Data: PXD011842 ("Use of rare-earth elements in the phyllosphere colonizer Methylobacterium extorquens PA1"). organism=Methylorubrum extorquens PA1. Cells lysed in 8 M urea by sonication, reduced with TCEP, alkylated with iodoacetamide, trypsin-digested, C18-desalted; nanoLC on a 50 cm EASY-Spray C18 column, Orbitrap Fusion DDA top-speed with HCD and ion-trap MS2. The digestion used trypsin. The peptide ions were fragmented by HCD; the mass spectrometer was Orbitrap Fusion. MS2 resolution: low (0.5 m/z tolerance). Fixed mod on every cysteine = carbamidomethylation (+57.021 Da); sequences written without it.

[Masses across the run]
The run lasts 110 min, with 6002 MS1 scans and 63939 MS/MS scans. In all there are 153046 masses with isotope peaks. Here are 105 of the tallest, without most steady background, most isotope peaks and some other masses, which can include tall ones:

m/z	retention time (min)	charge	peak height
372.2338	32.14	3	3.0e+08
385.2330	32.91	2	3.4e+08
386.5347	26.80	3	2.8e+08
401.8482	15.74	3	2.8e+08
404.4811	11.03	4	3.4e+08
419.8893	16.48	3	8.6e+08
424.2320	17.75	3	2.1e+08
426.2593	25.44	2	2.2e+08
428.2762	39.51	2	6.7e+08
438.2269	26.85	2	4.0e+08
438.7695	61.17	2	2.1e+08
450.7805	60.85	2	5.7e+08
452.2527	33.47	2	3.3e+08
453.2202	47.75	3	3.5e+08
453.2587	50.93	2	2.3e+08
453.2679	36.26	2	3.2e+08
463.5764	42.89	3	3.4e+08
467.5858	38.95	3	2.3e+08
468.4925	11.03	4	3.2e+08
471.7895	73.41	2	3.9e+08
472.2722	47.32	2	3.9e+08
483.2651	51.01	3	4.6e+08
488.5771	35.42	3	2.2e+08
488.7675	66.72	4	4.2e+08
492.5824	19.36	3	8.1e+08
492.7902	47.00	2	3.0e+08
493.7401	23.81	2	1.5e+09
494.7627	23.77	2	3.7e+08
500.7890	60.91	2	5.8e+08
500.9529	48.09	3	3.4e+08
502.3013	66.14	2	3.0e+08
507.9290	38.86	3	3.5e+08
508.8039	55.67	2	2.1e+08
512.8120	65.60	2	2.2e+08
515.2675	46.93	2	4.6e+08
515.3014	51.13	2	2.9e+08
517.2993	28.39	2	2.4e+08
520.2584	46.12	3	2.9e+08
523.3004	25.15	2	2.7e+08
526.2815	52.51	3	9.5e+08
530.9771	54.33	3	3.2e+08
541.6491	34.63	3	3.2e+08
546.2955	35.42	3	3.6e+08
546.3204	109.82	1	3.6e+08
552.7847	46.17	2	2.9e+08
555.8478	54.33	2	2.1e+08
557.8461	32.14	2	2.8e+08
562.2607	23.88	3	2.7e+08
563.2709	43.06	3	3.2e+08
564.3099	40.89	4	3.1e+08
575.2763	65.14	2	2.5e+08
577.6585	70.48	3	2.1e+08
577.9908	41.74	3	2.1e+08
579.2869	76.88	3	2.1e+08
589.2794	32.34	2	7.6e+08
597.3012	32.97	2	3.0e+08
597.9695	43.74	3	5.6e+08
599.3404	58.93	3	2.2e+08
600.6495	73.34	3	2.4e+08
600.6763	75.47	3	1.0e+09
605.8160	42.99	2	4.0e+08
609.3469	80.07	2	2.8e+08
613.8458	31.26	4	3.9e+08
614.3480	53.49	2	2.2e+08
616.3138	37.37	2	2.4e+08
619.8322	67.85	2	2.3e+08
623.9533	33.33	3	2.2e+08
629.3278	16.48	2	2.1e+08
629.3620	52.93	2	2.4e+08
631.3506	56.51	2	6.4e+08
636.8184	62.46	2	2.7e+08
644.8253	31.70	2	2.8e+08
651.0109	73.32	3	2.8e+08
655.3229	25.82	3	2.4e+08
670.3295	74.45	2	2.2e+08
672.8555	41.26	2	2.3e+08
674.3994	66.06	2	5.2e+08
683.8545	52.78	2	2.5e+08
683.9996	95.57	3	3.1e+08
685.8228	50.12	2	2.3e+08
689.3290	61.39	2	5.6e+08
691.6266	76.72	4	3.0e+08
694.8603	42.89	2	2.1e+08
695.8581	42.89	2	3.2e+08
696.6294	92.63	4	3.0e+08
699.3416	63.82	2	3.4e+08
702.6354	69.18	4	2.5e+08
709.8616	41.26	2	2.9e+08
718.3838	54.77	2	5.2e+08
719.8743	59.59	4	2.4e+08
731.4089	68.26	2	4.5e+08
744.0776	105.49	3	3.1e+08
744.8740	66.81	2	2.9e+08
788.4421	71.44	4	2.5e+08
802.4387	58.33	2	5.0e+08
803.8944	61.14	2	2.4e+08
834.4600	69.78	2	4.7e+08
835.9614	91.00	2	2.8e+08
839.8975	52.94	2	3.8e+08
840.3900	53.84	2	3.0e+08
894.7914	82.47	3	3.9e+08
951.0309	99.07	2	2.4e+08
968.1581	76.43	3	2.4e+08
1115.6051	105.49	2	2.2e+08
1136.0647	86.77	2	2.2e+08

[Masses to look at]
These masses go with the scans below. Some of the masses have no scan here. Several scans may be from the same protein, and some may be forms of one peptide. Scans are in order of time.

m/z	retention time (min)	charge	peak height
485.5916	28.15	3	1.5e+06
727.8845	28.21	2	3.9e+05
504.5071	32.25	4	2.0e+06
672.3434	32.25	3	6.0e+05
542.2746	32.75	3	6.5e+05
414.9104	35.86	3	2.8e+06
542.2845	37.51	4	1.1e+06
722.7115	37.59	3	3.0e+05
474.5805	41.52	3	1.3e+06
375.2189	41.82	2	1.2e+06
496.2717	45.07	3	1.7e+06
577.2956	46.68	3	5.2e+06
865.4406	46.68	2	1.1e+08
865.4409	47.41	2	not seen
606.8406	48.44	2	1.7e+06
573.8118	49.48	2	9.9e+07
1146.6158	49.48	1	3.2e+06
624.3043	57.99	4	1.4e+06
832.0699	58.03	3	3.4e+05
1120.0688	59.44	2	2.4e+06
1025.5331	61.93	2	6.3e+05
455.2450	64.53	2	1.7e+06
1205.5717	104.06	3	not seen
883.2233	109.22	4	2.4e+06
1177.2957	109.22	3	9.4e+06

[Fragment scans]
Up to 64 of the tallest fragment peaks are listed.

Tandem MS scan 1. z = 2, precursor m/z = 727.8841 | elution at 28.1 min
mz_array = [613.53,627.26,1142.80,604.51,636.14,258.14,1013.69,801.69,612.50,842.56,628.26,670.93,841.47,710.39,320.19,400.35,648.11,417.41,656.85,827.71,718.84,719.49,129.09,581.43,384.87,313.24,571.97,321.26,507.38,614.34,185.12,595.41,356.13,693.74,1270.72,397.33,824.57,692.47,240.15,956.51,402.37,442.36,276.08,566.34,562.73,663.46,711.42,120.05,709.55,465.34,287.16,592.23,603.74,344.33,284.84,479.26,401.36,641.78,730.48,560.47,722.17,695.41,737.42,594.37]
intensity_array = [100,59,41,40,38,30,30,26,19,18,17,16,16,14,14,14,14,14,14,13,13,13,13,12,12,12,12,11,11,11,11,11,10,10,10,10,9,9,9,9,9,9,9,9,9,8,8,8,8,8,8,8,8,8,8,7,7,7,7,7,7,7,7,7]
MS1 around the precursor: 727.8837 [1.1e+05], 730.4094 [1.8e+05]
Fragment matches: 417.41 -> y4, 613.53 -> y6, 827.71 -> y8, 956.51 -> y9, 1013.69 -> y10, 507.38 -> y10++, 1142.80 -> y11, 571.97 -> y11++, 1270.72 -> y12, 636.14 -> y12++, 692.47 -> y13++, 185.12 -> b2, 313.24 -> b3, 442.36 -> b4, 842.56 -> b8, 400.35 -> y4-NH3, 595.41 -> y6-H2O, 709.55 -> b7-H2O, 824.57 -> b8-H2O, 718.84 -> prec-H2O++, 614.34 -> y6 M+1
Proposed peptide: ALQEGEVDPVGGKR [0.99]

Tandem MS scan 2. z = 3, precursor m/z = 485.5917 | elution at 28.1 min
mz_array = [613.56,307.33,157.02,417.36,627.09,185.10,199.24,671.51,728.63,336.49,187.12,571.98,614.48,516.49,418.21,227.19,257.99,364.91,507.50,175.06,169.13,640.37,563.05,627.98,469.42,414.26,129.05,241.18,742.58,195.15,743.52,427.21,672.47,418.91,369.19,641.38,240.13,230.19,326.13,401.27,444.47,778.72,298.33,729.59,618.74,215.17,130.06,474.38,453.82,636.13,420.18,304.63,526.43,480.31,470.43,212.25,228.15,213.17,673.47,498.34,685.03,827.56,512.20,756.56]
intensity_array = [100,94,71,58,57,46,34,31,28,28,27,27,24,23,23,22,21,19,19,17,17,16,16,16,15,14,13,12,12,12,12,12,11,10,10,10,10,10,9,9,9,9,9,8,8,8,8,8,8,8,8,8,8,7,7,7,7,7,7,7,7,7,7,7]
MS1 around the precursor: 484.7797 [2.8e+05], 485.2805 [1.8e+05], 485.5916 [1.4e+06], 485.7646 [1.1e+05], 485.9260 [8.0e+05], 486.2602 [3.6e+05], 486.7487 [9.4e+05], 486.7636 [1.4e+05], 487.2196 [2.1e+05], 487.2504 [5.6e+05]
The same neutral mass as scan 1, at another charge and at about the same time. The peaks in common include scan 1's b2, y4, y6, y8, y10++, y11++ and y12++.
Fragment matches: 175.06 -> y1, 417.36 -> y4, 516.49 -> y5, 613.56 -> y6, 307.33 -> y6++, 728.63 -> y7, 827.56 -> y8, 507.50 -> y10++, 571.98 -> y11++, 636.13 -> y12++, 185.10 -> b2, 627.09 -> y12-H2O++, 157.02 -> a2 or y1-H2O, 414.26 -> y8++ or a4, 418.21 -> y4 M+1, 614.48 -> y6 M+1, 729.59 -> y7 M+1
Proposed peptide: ALQEGEVDPVGGKR [0.99]

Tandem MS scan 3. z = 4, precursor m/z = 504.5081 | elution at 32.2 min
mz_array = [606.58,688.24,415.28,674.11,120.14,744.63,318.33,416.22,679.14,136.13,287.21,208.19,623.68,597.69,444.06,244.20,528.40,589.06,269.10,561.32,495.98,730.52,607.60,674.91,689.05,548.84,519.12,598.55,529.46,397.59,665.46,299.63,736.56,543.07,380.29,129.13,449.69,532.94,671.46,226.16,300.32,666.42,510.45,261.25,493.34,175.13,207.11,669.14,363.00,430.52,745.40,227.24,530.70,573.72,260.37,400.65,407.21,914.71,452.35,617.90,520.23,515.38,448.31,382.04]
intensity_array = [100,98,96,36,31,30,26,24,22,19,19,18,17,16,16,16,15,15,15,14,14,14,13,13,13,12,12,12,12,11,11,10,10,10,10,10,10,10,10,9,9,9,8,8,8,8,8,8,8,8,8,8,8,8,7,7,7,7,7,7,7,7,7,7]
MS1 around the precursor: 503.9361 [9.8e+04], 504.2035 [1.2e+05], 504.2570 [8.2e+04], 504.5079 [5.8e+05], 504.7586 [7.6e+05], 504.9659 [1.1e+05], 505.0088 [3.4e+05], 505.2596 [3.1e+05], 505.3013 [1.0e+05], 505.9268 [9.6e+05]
Fragment matches: 261.25 -> y2, 318.33 -> y3, 415.28 -> y4, 208.19 -> y4++, 528.40 -> y5, 448.31 -> y12+++, 260.37 -> b4++, 548.84 -> b10++, 606.58 -> b11++, 688.24 -> b12++, 744.63 -> b13++, 129.13 -> y1-H2O, 244.20 -> y2-NH3, 510.45 -> y5-H2O, 515.38 -> y9-H2O++, 207.11 -> a2, 120.14 -> immonium F, 136.13 -> immonium Y, 416.22 -> y4 M+1
Proposed peptide: FSRQPGTGHQDYILPGNK [0.99]

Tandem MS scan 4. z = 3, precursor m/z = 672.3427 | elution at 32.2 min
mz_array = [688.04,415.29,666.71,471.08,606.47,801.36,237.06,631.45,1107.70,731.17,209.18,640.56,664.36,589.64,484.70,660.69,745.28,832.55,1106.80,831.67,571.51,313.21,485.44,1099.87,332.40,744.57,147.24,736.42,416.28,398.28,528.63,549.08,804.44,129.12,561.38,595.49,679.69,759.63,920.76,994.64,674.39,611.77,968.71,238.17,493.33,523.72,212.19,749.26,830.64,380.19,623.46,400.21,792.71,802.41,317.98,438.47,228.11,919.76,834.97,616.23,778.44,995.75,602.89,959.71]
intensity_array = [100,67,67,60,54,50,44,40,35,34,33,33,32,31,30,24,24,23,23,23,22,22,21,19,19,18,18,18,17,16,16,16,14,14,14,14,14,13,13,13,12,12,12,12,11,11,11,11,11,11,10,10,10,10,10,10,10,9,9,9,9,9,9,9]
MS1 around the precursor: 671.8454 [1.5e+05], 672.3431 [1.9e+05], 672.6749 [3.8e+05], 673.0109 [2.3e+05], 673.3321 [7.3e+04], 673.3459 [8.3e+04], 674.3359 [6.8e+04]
The same neutral mass as scan 3, in a different charge state and at about the same time. Recurring here: scan 3's b10++, b11++, b12++, b13++ and y4.
Fragment matches: 147.24 -> y1, 415.29 -> y4, 804.44 -> y7, 749.26 -> y14++, 616.23 -> b5, 484.70 -> b9++, 549.08 -> b10++, 606.47 -> b11++, 688.04 -> b12++, 744.57 -> b13++, 801.36 -> b14++, 129.12 -> y1-H2O, 398.28 -> y4-NH3, 623.46 -> y6-H2O or y17+++, 666.71 -> prec-H2O+++, 416.28 -> y4 M+1
Proposed peptide: FSRQPGTGHQDYILPGNK [0.99]

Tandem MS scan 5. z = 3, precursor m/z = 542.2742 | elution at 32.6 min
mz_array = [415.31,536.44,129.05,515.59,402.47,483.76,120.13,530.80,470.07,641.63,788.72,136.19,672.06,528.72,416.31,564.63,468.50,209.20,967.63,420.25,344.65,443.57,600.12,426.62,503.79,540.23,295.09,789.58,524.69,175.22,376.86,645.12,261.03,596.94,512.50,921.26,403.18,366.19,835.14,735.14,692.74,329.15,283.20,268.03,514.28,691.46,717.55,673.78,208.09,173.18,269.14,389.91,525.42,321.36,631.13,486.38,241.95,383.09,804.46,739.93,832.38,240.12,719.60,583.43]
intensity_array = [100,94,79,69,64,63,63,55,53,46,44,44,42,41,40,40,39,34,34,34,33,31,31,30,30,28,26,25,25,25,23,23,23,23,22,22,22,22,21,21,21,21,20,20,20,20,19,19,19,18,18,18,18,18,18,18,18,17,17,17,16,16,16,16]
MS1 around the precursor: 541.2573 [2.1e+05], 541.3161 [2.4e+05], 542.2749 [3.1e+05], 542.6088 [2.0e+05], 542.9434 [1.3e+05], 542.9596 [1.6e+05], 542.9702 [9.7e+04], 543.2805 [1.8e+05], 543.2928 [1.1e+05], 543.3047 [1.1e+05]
Fragment matches: 415.31 -> y4, 528.72 -> y5, 641.63 -> y6, 321.36 -> y6++, 403.18 -> y7++, 524.69 -> y9++, 672.06 -> y12++, 283.20 -> b3, 596.94 -> b11-H2O++, 804.46 -> y7 or b8-NH3, 536.44 -> prec-H2O+++, 136.19 -> immonium Y
Proposed peptide: QPGTGHQDYILPGNK [0.98]

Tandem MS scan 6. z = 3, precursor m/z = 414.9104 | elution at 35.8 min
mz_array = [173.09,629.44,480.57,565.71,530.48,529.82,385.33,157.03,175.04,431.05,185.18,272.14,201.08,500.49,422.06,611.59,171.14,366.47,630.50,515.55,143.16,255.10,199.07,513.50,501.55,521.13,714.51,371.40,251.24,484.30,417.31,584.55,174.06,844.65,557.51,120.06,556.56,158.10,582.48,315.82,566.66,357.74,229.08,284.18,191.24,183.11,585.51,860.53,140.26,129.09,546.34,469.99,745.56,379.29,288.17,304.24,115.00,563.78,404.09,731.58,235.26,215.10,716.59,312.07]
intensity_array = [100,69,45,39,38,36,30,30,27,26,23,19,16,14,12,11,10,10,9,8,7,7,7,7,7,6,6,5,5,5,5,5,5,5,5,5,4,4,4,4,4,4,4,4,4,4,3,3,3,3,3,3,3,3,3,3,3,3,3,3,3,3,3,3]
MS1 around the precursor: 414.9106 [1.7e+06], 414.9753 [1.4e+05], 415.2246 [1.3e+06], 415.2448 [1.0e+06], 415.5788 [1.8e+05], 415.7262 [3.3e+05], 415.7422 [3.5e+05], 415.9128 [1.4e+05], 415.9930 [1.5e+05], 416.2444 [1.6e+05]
Fragment matches: 175.04 -> y1, 315.82 -> y5++, 731.58 -> y6, 366.47 -> y6++, 860.53 -> y7, 431.05 -> y7++, 480.57 -> y8++, 529.82 -> y9++, 565.71 -> y10++, 185.18 -> b2, 284.18 -> b3, 422.06 -> y7-H2O++, 157.03 -> y1-H2O or a2
Proposed peptide: LAVVETEGLRR [0.99]

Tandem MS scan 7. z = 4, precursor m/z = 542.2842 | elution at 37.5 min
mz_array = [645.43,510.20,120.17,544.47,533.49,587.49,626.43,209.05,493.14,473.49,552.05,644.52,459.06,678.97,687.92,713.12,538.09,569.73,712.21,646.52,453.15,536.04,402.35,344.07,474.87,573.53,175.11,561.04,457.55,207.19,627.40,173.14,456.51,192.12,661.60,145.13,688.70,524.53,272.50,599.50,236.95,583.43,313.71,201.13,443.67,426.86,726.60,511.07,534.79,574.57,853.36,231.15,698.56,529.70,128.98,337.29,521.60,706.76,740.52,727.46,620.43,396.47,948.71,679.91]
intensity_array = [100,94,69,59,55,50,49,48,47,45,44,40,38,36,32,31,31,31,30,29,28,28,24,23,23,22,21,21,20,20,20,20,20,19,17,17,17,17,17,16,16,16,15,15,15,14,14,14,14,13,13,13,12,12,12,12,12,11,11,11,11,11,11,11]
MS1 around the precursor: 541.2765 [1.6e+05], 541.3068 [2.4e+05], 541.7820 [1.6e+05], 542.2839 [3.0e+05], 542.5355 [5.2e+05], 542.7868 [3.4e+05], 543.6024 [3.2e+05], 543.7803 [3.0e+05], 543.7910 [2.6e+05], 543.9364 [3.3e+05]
Fragment matches: 175.11 -> y1, 402.35 -> y3, 473.49 -> y4, 544.47 -> y5, 645.43 -> y6, 209.05 -> b2, 337.29 -> b4, 493.14 -> b6, 948.71 -> b10, 474.87 -> b10++, 552.05 -> b12++, 587.49 -> b13++, 644.52 -> b14++, 687.92 -> b15++, 459.06 -> b15+++, 678.97 -> b15-H2O++, 538.09 -> prec-H2O++++, 120.17 -> immonium F, 646.52 -> y6 M+1
Proposed peptide: AHGAVGGRLEPGANSFTAAQVR [0.99]

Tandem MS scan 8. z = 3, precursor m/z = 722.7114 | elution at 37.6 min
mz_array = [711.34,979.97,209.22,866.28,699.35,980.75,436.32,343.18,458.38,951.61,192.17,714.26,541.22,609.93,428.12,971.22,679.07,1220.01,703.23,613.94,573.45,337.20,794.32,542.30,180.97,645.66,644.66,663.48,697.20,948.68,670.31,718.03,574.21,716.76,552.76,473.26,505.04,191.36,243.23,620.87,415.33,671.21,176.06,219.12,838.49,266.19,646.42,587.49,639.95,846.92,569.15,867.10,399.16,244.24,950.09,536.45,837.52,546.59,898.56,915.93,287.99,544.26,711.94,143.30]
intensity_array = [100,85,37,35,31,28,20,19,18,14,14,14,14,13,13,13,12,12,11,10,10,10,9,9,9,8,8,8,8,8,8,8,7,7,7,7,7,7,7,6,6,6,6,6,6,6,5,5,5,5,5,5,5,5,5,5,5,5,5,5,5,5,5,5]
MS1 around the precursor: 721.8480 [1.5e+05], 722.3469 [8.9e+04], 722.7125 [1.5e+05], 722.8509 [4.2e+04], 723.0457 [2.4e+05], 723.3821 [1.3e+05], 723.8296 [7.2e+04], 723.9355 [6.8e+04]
The same neutral mass as scan 7, in a different charge state and at about the same time. Recurring here: that scan's b2, b4, b10, b13++, b14++, y4, y5 and y6.
Fragment matches: 473.26 -> y4, 544.26 -> y5, 645.66 -> y6, 609.93 -> y12++, 837.52 -> y16++, 866.28 -> y17++, 979.97 -> y20++, 699.35 -> y21+++, 209.22 -> b2, 266.19 -> b3, 337.20 -> b4, 436.32 -> b5, 948.68 -> b10, 587.49 -> b13++, 644.66 -> b14++, 679.07 -> b15-H2O++
Proposed peptide: AHGAVGGRLEPGANSFTAAQVR [0.99]

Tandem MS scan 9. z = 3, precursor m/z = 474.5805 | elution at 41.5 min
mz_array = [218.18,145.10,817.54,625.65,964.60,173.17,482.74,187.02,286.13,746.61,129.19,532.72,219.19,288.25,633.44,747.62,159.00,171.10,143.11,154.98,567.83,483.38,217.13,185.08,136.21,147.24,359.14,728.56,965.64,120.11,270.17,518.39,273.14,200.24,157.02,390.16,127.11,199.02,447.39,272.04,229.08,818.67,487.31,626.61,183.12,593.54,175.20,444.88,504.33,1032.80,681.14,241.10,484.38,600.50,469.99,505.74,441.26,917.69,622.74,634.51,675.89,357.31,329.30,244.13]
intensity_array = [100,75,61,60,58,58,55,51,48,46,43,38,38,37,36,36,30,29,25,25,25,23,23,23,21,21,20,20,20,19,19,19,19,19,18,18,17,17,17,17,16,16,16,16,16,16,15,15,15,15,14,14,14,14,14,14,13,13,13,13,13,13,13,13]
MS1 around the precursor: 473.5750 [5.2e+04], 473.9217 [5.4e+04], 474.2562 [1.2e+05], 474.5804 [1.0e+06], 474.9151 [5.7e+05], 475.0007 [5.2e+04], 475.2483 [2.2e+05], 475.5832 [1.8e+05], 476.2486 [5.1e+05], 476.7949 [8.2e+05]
Fragment matches: 147.24 -> y1, 218.18 -> y2, 390.16 -> y4, 518.39 -> y5, 633.44 -> y6, 746.61 -> y7, 817.54 -> y8, 964.60 -> y9, 482.74 -> y9++, 532.72 -> y10++, 567.83 -> y11++, 625.65 -> y12++, 675.89 -> y13++, 173.17 -> b2, 288.25 -> b3, 359.14 -> b4, 129.19 -> y1-H2O, 200.24 -> y2-H2O, 270.17 -> b3-H2O, 145.10 -> a2, 120.11 -> immonium F, 634.51 -> y6 M+1, 818.67 -> y8 M+1, 965.64 -> y9 M+1
Proposed peptide: ATDAVFALDKGDAK [0.99]

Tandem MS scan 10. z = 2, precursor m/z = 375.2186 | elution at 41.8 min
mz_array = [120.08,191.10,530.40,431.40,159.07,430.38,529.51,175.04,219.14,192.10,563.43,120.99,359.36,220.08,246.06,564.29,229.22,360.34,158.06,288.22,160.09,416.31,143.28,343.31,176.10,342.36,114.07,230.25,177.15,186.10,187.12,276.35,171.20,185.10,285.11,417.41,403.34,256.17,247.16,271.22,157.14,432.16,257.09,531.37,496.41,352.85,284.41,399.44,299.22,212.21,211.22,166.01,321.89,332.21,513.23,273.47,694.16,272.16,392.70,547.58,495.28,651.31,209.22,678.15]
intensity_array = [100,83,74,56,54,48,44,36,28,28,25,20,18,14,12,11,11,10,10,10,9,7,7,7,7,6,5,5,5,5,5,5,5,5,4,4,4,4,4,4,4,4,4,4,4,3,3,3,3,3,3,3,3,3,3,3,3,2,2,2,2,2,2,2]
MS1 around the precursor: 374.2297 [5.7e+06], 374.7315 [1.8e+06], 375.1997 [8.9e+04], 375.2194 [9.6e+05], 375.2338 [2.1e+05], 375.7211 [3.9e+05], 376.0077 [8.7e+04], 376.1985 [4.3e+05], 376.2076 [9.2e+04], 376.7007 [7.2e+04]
Fragment matches: no assignments
Proposed peptide: unknown

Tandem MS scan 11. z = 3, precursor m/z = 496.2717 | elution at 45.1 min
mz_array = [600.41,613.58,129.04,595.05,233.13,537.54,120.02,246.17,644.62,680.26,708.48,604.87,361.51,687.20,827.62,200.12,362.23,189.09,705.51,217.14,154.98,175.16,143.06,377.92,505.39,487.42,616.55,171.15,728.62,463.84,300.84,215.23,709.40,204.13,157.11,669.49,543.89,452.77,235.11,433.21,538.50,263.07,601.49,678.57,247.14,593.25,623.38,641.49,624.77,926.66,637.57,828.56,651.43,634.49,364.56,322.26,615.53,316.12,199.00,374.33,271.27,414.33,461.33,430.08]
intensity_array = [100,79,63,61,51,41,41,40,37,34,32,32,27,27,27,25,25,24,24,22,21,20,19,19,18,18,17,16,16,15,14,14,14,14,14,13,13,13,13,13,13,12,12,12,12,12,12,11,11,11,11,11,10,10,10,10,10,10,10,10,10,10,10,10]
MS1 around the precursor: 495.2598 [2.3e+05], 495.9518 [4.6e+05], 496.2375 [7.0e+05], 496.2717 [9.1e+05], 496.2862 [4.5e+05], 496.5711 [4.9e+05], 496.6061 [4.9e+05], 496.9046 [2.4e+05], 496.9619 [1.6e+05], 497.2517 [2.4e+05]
Fragment matches: 175.16 -> y1, 600.41 -> y6, 300.84 -> y6++, 728.62 -> y7, 827.62 -> y8, 926.66 -> y9, 463.84 -> y9++, 537.54 -> y10++, 595.05 -> y11++, 644.62 -> y12++, 680.26 -> y13++, 708.48 -> y14++, 129.04 -> b2, 200.12 -> b3, 157.11 -> y1-H2O, 120.02 -> immonium F, 601.49 -> y6 M+1, 828.56 -> y8 M+1
Proposed peptide: AGAVDFVVKPAGAER [0.99]

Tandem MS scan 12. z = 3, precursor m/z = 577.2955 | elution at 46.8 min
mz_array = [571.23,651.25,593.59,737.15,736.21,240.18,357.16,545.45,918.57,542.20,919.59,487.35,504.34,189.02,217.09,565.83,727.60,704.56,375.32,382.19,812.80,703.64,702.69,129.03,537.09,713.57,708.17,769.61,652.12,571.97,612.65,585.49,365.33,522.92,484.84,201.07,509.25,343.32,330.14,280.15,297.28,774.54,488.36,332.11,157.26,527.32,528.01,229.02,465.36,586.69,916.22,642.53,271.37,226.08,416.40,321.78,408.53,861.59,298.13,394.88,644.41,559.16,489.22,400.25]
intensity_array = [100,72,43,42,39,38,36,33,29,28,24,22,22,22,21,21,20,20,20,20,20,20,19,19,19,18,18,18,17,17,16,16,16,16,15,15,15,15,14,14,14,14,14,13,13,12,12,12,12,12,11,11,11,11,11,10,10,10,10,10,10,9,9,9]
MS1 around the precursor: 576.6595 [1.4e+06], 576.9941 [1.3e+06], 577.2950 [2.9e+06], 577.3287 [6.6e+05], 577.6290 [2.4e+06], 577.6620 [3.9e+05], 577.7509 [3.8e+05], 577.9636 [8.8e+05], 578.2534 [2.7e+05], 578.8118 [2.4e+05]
Fragment matches: 375.32 -> y3, 504.34 -> y4, 703.64 -> y6, 774.54 -> y7, 861.59 -> y8, 918.57 -> y9, 593.59 -> y12++, 217.09 -> b2, 330.14 -> b3, 642.53 -> b6, 487.35 -> y4-NH3, 527.32 -> b5-H2O
Proposed peptide: TDLSQPAVGSAQAESIR [0.99]

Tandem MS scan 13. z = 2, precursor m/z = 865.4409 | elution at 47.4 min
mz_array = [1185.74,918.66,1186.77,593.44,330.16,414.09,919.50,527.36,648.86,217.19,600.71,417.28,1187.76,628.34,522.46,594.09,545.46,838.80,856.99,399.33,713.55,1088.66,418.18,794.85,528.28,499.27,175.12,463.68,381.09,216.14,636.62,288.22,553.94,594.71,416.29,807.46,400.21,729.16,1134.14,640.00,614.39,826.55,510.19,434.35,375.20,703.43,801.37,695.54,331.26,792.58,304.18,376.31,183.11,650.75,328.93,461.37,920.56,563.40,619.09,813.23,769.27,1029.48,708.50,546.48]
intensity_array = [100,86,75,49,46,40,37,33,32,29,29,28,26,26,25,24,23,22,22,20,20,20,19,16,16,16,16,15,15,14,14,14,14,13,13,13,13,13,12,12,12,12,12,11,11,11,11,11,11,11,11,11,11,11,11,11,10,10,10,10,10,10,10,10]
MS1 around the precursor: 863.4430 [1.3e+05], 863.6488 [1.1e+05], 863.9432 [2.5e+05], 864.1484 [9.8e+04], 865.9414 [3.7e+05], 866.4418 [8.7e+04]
Same neutral mass as scan 12, in a different charge state. Shared peaks include scan 12's b2, b3, y3, y6, y9 and y12++.
Fragment matches: 175.12 -> y1, 288.22 -> y2, 375.20 -> y3, 703.43 -> y6, 918.66 -> y9, 1088.66 -> y11, 1185.74 -> y12, 593.44 -> y12++, 217.19 -> b2, 330.16 -> b3, 417.28 -> b4, 545.46 -> b5, 713.55 -> b7, 399.33 -> b4-H2O, 527.36 -> b5-H2O, 695.54 -> b7-H2O, 614.39 -> a6, 546.48 -> b5 M+1, 919.50 -> y9 M+1, 1186.77 -> y12 M+1
Proposed peptide: TDLSQPAVGSAQAESIR [0.99]

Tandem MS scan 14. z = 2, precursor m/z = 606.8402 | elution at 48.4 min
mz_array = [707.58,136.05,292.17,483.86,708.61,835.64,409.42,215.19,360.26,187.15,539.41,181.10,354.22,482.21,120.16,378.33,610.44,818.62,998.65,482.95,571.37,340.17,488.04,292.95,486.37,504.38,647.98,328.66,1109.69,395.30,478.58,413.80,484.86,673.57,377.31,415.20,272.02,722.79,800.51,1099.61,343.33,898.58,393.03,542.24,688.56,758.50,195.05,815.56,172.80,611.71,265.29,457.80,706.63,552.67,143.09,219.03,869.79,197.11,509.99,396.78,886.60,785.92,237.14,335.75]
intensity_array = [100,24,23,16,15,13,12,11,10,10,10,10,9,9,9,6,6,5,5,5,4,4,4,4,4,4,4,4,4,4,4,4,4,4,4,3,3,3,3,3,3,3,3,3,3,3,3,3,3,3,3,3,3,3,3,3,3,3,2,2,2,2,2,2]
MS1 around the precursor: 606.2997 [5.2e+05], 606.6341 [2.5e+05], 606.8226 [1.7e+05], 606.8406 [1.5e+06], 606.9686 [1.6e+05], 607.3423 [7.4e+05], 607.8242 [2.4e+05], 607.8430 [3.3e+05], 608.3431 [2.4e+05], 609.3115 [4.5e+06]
Fragment matches: 482.21 -> y4, 539.41 -> y5, 610.44 -> y6, 707.58 -> y7, 354.22 -> y7++, 835.64 -> y8, 998.65 -> y9, 1099.61 -> y10, 215.19 -> b2, 378.33 -> b3, 818.62 -> y8-NH3, 360.26 -> b3-H2O, 187.15 -> a2, 800.51 -> a8, 136.05 -> immonium Y, 708.61 -> y7 M+1
Proposed peptide: LTYQPAGPLPR [0.99]

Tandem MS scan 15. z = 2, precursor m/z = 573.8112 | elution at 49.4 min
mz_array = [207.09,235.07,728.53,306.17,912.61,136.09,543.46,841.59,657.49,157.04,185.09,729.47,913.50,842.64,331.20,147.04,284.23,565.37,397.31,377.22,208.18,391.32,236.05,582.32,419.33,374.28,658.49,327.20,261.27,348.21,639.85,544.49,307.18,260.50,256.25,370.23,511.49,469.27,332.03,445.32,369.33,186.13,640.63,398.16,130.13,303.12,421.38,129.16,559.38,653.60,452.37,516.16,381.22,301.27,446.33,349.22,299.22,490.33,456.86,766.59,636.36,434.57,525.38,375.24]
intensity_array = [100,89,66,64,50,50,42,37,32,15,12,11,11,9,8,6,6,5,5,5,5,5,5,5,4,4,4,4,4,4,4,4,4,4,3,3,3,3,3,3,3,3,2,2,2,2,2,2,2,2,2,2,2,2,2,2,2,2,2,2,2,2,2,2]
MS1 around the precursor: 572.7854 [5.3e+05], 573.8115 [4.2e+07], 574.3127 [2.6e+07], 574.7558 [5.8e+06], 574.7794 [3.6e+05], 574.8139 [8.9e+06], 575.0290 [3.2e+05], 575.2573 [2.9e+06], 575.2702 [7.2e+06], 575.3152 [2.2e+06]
Fragment matches: 331.20 -> y3, 543.46 -> y5, 657.49 -> y6, 728.53 -> y7, 841.59 -> y8, 421.38 -> y8++, 912.61 -> y9, 235.07 -> b2, 306.17 -> b3, 419.33 -> b4, 490.33 -> b5, 129.16 -> y1-H2O, 130.13 -> y1-NH3, 207.09 -> a2, 391.32 -> a4, 136.09 -> immonium Y, 544.49 -> y5 M+1, 658.49 -> y6 M+1, 729.47 -> y7 M+1, 842.64 -> y8 M+1, 913.50 -> y9 M+1
Proposed peptide: AYALANPDALK [0.99]

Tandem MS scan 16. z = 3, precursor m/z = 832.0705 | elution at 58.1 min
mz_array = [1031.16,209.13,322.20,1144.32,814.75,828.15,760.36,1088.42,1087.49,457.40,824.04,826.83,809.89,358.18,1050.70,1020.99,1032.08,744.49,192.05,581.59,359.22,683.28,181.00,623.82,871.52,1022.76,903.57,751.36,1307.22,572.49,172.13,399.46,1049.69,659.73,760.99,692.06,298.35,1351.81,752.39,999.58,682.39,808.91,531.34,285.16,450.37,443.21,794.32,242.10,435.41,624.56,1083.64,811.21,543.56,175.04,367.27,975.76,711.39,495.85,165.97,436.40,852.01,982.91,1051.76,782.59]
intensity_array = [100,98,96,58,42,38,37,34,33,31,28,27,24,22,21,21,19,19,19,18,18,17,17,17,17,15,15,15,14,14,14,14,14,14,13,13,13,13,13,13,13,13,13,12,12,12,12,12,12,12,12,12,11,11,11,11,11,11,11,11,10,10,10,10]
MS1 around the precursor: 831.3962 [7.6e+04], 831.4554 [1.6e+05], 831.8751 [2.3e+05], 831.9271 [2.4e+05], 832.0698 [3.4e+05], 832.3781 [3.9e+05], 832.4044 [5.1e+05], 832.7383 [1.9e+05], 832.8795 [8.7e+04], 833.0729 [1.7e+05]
Fragment matches: 175.04 -> y1, 443.21 -> y4, 572.49 -> y5, 744.49 -> y7, 543.56 -> y10++, 1087.49 -> y19++, 209.13 -> b2, 322.20 -> b3, 435.41 -> b4, 623.82 -> b11++, 1083.64 -> b19++, 181.00 -> a2
Proposed peptide: AHILPACQHFAYLEVGDENGPR [0.99]

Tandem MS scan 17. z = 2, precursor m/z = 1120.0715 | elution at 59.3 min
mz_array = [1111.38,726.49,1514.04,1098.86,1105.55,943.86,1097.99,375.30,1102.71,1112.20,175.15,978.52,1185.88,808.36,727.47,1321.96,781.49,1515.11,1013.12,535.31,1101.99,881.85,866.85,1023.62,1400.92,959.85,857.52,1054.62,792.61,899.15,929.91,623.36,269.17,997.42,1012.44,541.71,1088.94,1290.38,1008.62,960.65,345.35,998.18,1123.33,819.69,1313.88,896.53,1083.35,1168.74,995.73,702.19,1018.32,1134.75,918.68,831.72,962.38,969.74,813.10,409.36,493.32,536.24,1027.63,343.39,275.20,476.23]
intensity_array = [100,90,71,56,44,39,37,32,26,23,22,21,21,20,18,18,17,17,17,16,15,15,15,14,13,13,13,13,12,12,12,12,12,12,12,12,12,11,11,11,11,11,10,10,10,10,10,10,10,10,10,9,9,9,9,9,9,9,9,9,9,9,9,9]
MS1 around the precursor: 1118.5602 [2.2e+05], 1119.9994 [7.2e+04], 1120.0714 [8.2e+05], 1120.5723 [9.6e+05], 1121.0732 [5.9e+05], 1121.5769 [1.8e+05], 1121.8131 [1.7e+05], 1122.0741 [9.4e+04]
Against scan 13, this peptide measures about 509.26 Da heavier. Recurring here: that scan's y1, y3, y9, y11 and y12. Moved by the same mass: that scan's b2 to 726.49 (b6 here), b5 to 1054.62 (b9 here).
Fragment matches: 175.15 -> y1, 375.30 -> y3, 918.68 -> y9, 1088.94 -> y11, 1185.88 -> y12, 1313.88 -> y13, 1400.92 -> y14, 1514.04 -> y15, 943.86 -> y18++, 726.49 -> b6, 1054.62 -> b9, 1321.96 -> b12, 1168.74 -> y12-NH3, 493.32 -> b4-NH3, 1134.75 -> b10-NH3, 1111.38 -> prec-H2O++, 727.47 -> b6 M+1, 1515.11 -> y15 M+1
Proposed peptide: (-17.03)-QIERTDLSQPAVGSAQAESIR [0.90]

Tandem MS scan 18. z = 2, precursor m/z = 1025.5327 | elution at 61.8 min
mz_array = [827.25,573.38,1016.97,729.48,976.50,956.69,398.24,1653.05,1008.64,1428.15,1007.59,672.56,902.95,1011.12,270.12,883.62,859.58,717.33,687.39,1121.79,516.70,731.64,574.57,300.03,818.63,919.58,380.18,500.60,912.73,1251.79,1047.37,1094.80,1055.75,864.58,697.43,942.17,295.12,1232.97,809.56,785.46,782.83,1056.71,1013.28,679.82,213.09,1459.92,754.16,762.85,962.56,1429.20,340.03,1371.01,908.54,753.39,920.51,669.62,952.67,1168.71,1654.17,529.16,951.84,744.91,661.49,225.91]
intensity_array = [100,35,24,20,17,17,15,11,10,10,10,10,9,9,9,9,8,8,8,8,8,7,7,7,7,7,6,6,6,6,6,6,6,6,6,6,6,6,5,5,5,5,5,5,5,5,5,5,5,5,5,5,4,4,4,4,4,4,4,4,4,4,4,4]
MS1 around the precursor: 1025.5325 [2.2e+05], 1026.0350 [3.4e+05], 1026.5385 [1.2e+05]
Fragment matches: 573.38 -> y6, 672.56 -> y7, 729.48 -> y8, 956.69 -> y10, 1055.75 -> y11, 1168.71 -> y12, 1371.01 -> y14, 1428.15 -> y15, 1653.05 -> y17, 827.25 -> y17++, 270.12 -> b3, 398.24 -> b5, 1094.80 -> b12, 1251.79 -> y13-H2O, 380.18 -> b5-H2O, 864.58 -> b10-H2O, 1459.92 -> b16-H2O, 753.39 -> a9, 1016.97 -> prec-H2O++, 574.57 -> y6 M+1, 1429.20 -> y15 M+1, 1654.17 -> y17 M+1
Proposed peptide: GPDGAPQGTTLVNIGVGPSNAK [0.99]

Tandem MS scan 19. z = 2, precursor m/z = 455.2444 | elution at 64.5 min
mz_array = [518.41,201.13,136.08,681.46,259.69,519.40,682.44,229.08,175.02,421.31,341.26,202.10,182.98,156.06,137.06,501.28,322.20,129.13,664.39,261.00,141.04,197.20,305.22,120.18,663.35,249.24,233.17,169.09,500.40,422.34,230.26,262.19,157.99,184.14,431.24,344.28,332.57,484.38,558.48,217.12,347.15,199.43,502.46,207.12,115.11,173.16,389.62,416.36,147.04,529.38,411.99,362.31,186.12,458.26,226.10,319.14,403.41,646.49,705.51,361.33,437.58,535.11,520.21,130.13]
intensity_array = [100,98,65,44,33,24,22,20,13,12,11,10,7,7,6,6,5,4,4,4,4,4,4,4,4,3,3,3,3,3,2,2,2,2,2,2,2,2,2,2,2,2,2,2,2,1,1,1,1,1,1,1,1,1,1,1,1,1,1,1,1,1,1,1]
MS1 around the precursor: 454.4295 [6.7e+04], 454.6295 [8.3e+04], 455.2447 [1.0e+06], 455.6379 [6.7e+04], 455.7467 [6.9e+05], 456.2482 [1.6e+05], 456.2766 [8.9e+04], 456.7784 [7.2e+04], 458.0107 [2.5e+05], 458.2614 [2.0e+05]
Fragment matches: 175.02 -> y1, 322.20 -> y2, 421.31 -> y3, 518.41 -> y4, 259.69 -> y4++, 681.46 -> y5, 341.26 -> y5++, 229.08 -> b2, 305.22 -> y2-NH3, 500.40 -> y4-H2O, 501.28 -> y4-NH3, 663.35 -> y5-H2O, 664.39 -> y5-NH3, 201.13 -> a2, 120.18 -> immonium F, 136.08 -> immonium Y, 422.34 -> y3 M+1, 502.46 -> y4-NH3 M+1, 519.40 -> y4 M+1, 682.44 -> y5 M+1
Proposed peptide: DIYPVFR [0.99]

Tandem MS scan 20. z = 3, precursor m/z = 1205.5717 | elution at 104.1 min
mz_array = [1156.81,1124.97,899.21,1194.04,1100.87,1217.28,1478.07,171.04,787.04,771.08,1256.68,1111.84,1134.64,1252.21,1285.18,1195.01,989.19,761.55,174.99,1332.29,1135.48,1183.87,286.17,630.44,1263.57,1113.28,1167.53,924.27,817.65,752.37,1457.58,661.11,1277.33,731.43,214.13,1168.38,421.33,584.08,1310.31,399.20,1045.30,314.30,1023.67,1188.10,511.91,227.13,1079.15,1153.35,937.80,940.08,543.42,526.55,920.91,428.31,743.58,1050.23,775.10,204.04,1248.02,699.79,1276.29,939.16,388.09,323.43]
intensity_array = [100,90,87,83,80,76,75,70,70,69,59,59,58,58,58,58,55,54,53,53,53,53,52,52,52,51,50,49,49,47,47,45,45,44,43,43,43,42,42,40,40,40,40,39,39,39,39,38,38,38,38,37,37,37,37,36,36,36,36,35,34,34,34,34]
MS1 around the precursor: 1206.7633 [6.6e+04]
Fragment matches: no assignments
Proposed peptide: none found

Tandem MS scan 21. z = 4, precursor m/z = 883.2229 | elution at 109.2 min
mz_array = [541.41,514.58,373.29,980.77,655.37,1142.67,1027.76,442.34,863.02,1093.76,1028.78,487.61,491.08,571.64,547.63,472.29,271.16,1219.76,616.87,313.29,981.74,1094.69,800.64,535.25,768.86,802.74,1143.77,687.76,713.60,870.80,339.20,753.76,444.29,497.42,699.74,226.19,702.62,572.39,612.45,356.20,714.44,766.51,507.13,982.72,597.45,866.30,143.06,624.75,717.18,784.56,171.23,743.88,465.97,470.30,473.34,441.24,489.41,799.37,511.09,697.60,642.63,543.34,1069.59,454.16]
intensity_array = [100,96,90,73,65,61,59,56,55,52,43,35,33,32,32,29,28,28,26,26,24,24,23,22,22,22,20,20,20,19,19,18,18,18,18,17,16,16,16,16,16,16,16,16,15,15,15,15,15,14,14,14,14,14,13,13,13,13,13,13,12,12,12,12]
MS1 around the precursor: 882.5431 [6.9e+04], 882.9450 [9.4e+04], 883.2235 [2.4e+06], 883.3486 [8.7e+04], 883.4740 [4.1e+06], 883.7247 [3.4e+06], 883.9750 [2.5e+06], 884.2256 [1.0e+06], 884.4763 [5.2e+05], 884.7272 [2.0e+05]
Fragment matches: 373.29 -> y3, 444.29 -> y4, 541.41 -> y5, 655.37 -> y6, 465.97 -> y8++, 1027.76 -> y9, 514.58 -> y9++, 1142.67 -> y10, 713.60 -> y13++, 863.02 -> y16++, 313.29 -> b4, 497.42 -> b6, 980.77 -> b11, 491.08 -> b11++, 1093.76 -> b12, 547.63 -> b12++, 597.45 -> a7, 981.74 -> b11 M+1, 1028.78 -> y9 M+1, 1094.69 -> b12 M+1, 1143.77 -> y10 M+1
Proposed peptide: AAGLALQQAGVIPASTDVAAAVEGLIDPQFNPAPTR [0.90]

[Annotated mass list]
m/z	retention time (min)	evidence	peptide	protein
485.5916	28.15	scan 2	ALQEGEVDPVGGKR	DNA-binding transcriptional regulator NtrC (A0A2N9AQS1)
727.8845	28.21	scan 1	ALQEGEVDPVGGKR	DNA-binding transcriptional regulator NtrC (A0A2N9AQS1)
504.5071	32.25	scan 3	FSRQPGTGHQDYILPGNK	UPF0229 protein TK0001_3869 (A0A2N9ASX9)
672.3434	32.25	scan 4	FSRQPGTGHQDYILPGNK	UPF0229 protein TK0001_3869 (A0A2N9ASX9)
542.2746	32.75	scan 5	QPGTGHQDYILPGNK	UPF0229 protein TK0001_3869 (A0A2N9ASX9)
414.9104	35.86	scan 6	LAVVETEGLRR	UPF0229 protein TK0001_3869 (A0A2N9ASX9)
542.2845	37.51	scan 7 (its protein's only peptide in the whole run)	AHGAVGGRLEPGANSFTAAQVR	PepSY domain-containing protein (A0A2N9AXC7) (rests on one peptide)
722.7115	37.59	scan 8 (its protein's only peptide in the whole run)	AHGAVGGRLEPGANSFTAAQVR	PepSY domain-containing protein (A0A2N9AXC7) (rests on one peptide)
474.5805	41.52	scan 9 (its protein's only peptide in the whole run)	ATDAVFALDKGDAK	cobF (rests on one peptide)
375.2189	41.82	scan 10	unlabelled	-
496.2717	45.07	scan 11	AGAVDFVVKPAGAER	DNA-binding transcriptional regulator NtrC (A0A2N9AQS1)
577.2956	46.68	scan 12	TDLSQPAVGSAQAESIR	Putative aliphatic sulfonates-binding protein (A0AAX3WFX3)
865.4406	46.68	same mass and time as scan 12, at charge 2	TDLSQPAVGSAQAESIR	Putative aliphatic sulfonates-binding protein (A0AAX3WFX3)
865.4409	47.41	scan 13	TDLSQPAVGSAQAESIR	Putative aliphatic sulfonates-binding protein (A0AAX3WFX3)
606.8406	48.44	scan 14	LTYQPAGPLPR	amn
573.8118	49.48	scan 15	AYALANPDALK	Putative aliphatic sulfonates-binding protein (A0AAX3WFX3)
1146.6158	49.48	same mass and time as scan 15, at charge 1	AYALANPDALK	Putative aliphatic sulfonates-binding protein (A0AAX3WFX3)
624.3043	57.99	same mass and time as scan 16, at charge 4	AHILPACQHFAYLEVGDENGPR	UPF0229 protein TK0001_3869 (A0A2N9ASX9)
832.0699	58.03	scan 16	AHILPACQHFAYLEVGDENGPR	UPF0229 protein TK0001_3869 (A0A2N9ASX9)
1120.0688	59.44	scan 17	(-17.03)-QIERTDLSQPAVGSAQAESIR	Putative aliphatic sulfonates-binding protein (A0AAX3WFX3)
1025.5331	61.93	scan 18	GPDGAPQGTTLVNIGVGPSNAK	amn
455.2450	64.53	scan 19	DIYPVFR	UPF0229 protein TK0001_3869 (A0A2N9ASX9)
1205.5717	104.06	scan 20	unlabelled	-
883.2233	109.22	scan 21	AAGLALQQAGVIPASTDVAAAVEGLIDPQFNPAPTR	Putative aliphatic sulfonates-binding protein (A0AAX3WFX3)
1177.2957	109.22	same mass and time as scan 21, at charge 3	AAGLALQQAGVIPASTDVAAAVEGLIDPQFNPAPTR	Putative aliphatic sulfonates-binding protein (A0AAX3WFX3)

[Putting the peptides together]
- Scans 1, 2 and 11: 2 peptides of DNA-binding transcriptional regulator NtrC (TK0001_3040, A0A2N9AQS1, Methylorubrum extorquens). These scans cover residues 97-111 and 260-273 of its 496 residues.
- Scans 3, 4, 5, 6, 16 and 19: 5 peptides of UPF0229 protein TK0001_3869 (TK0001_3869, A0A2N9ASX9, Methylorubrum extorquens). These scans cover residues 63-80, 141-151, 359-380 and 414-420 of its 434 residues.
- Scans 12, 13, 15, 17 and 21: 4 peptides of Putative aliphatic sulfonates-binding protein (KEC54_01430, A0AAX3WFX3, Methylorubrum extorquens). These scans cover residues 241-251 and 268-324 of its 324 residues.
- Scans 14 and 18: 2 peptides of AMP nucleosidase (amn, A0A2N9AXZ8, Methylorubrum extorquens). These scans cover residues 62-72 and 276-297 of its 495 residues.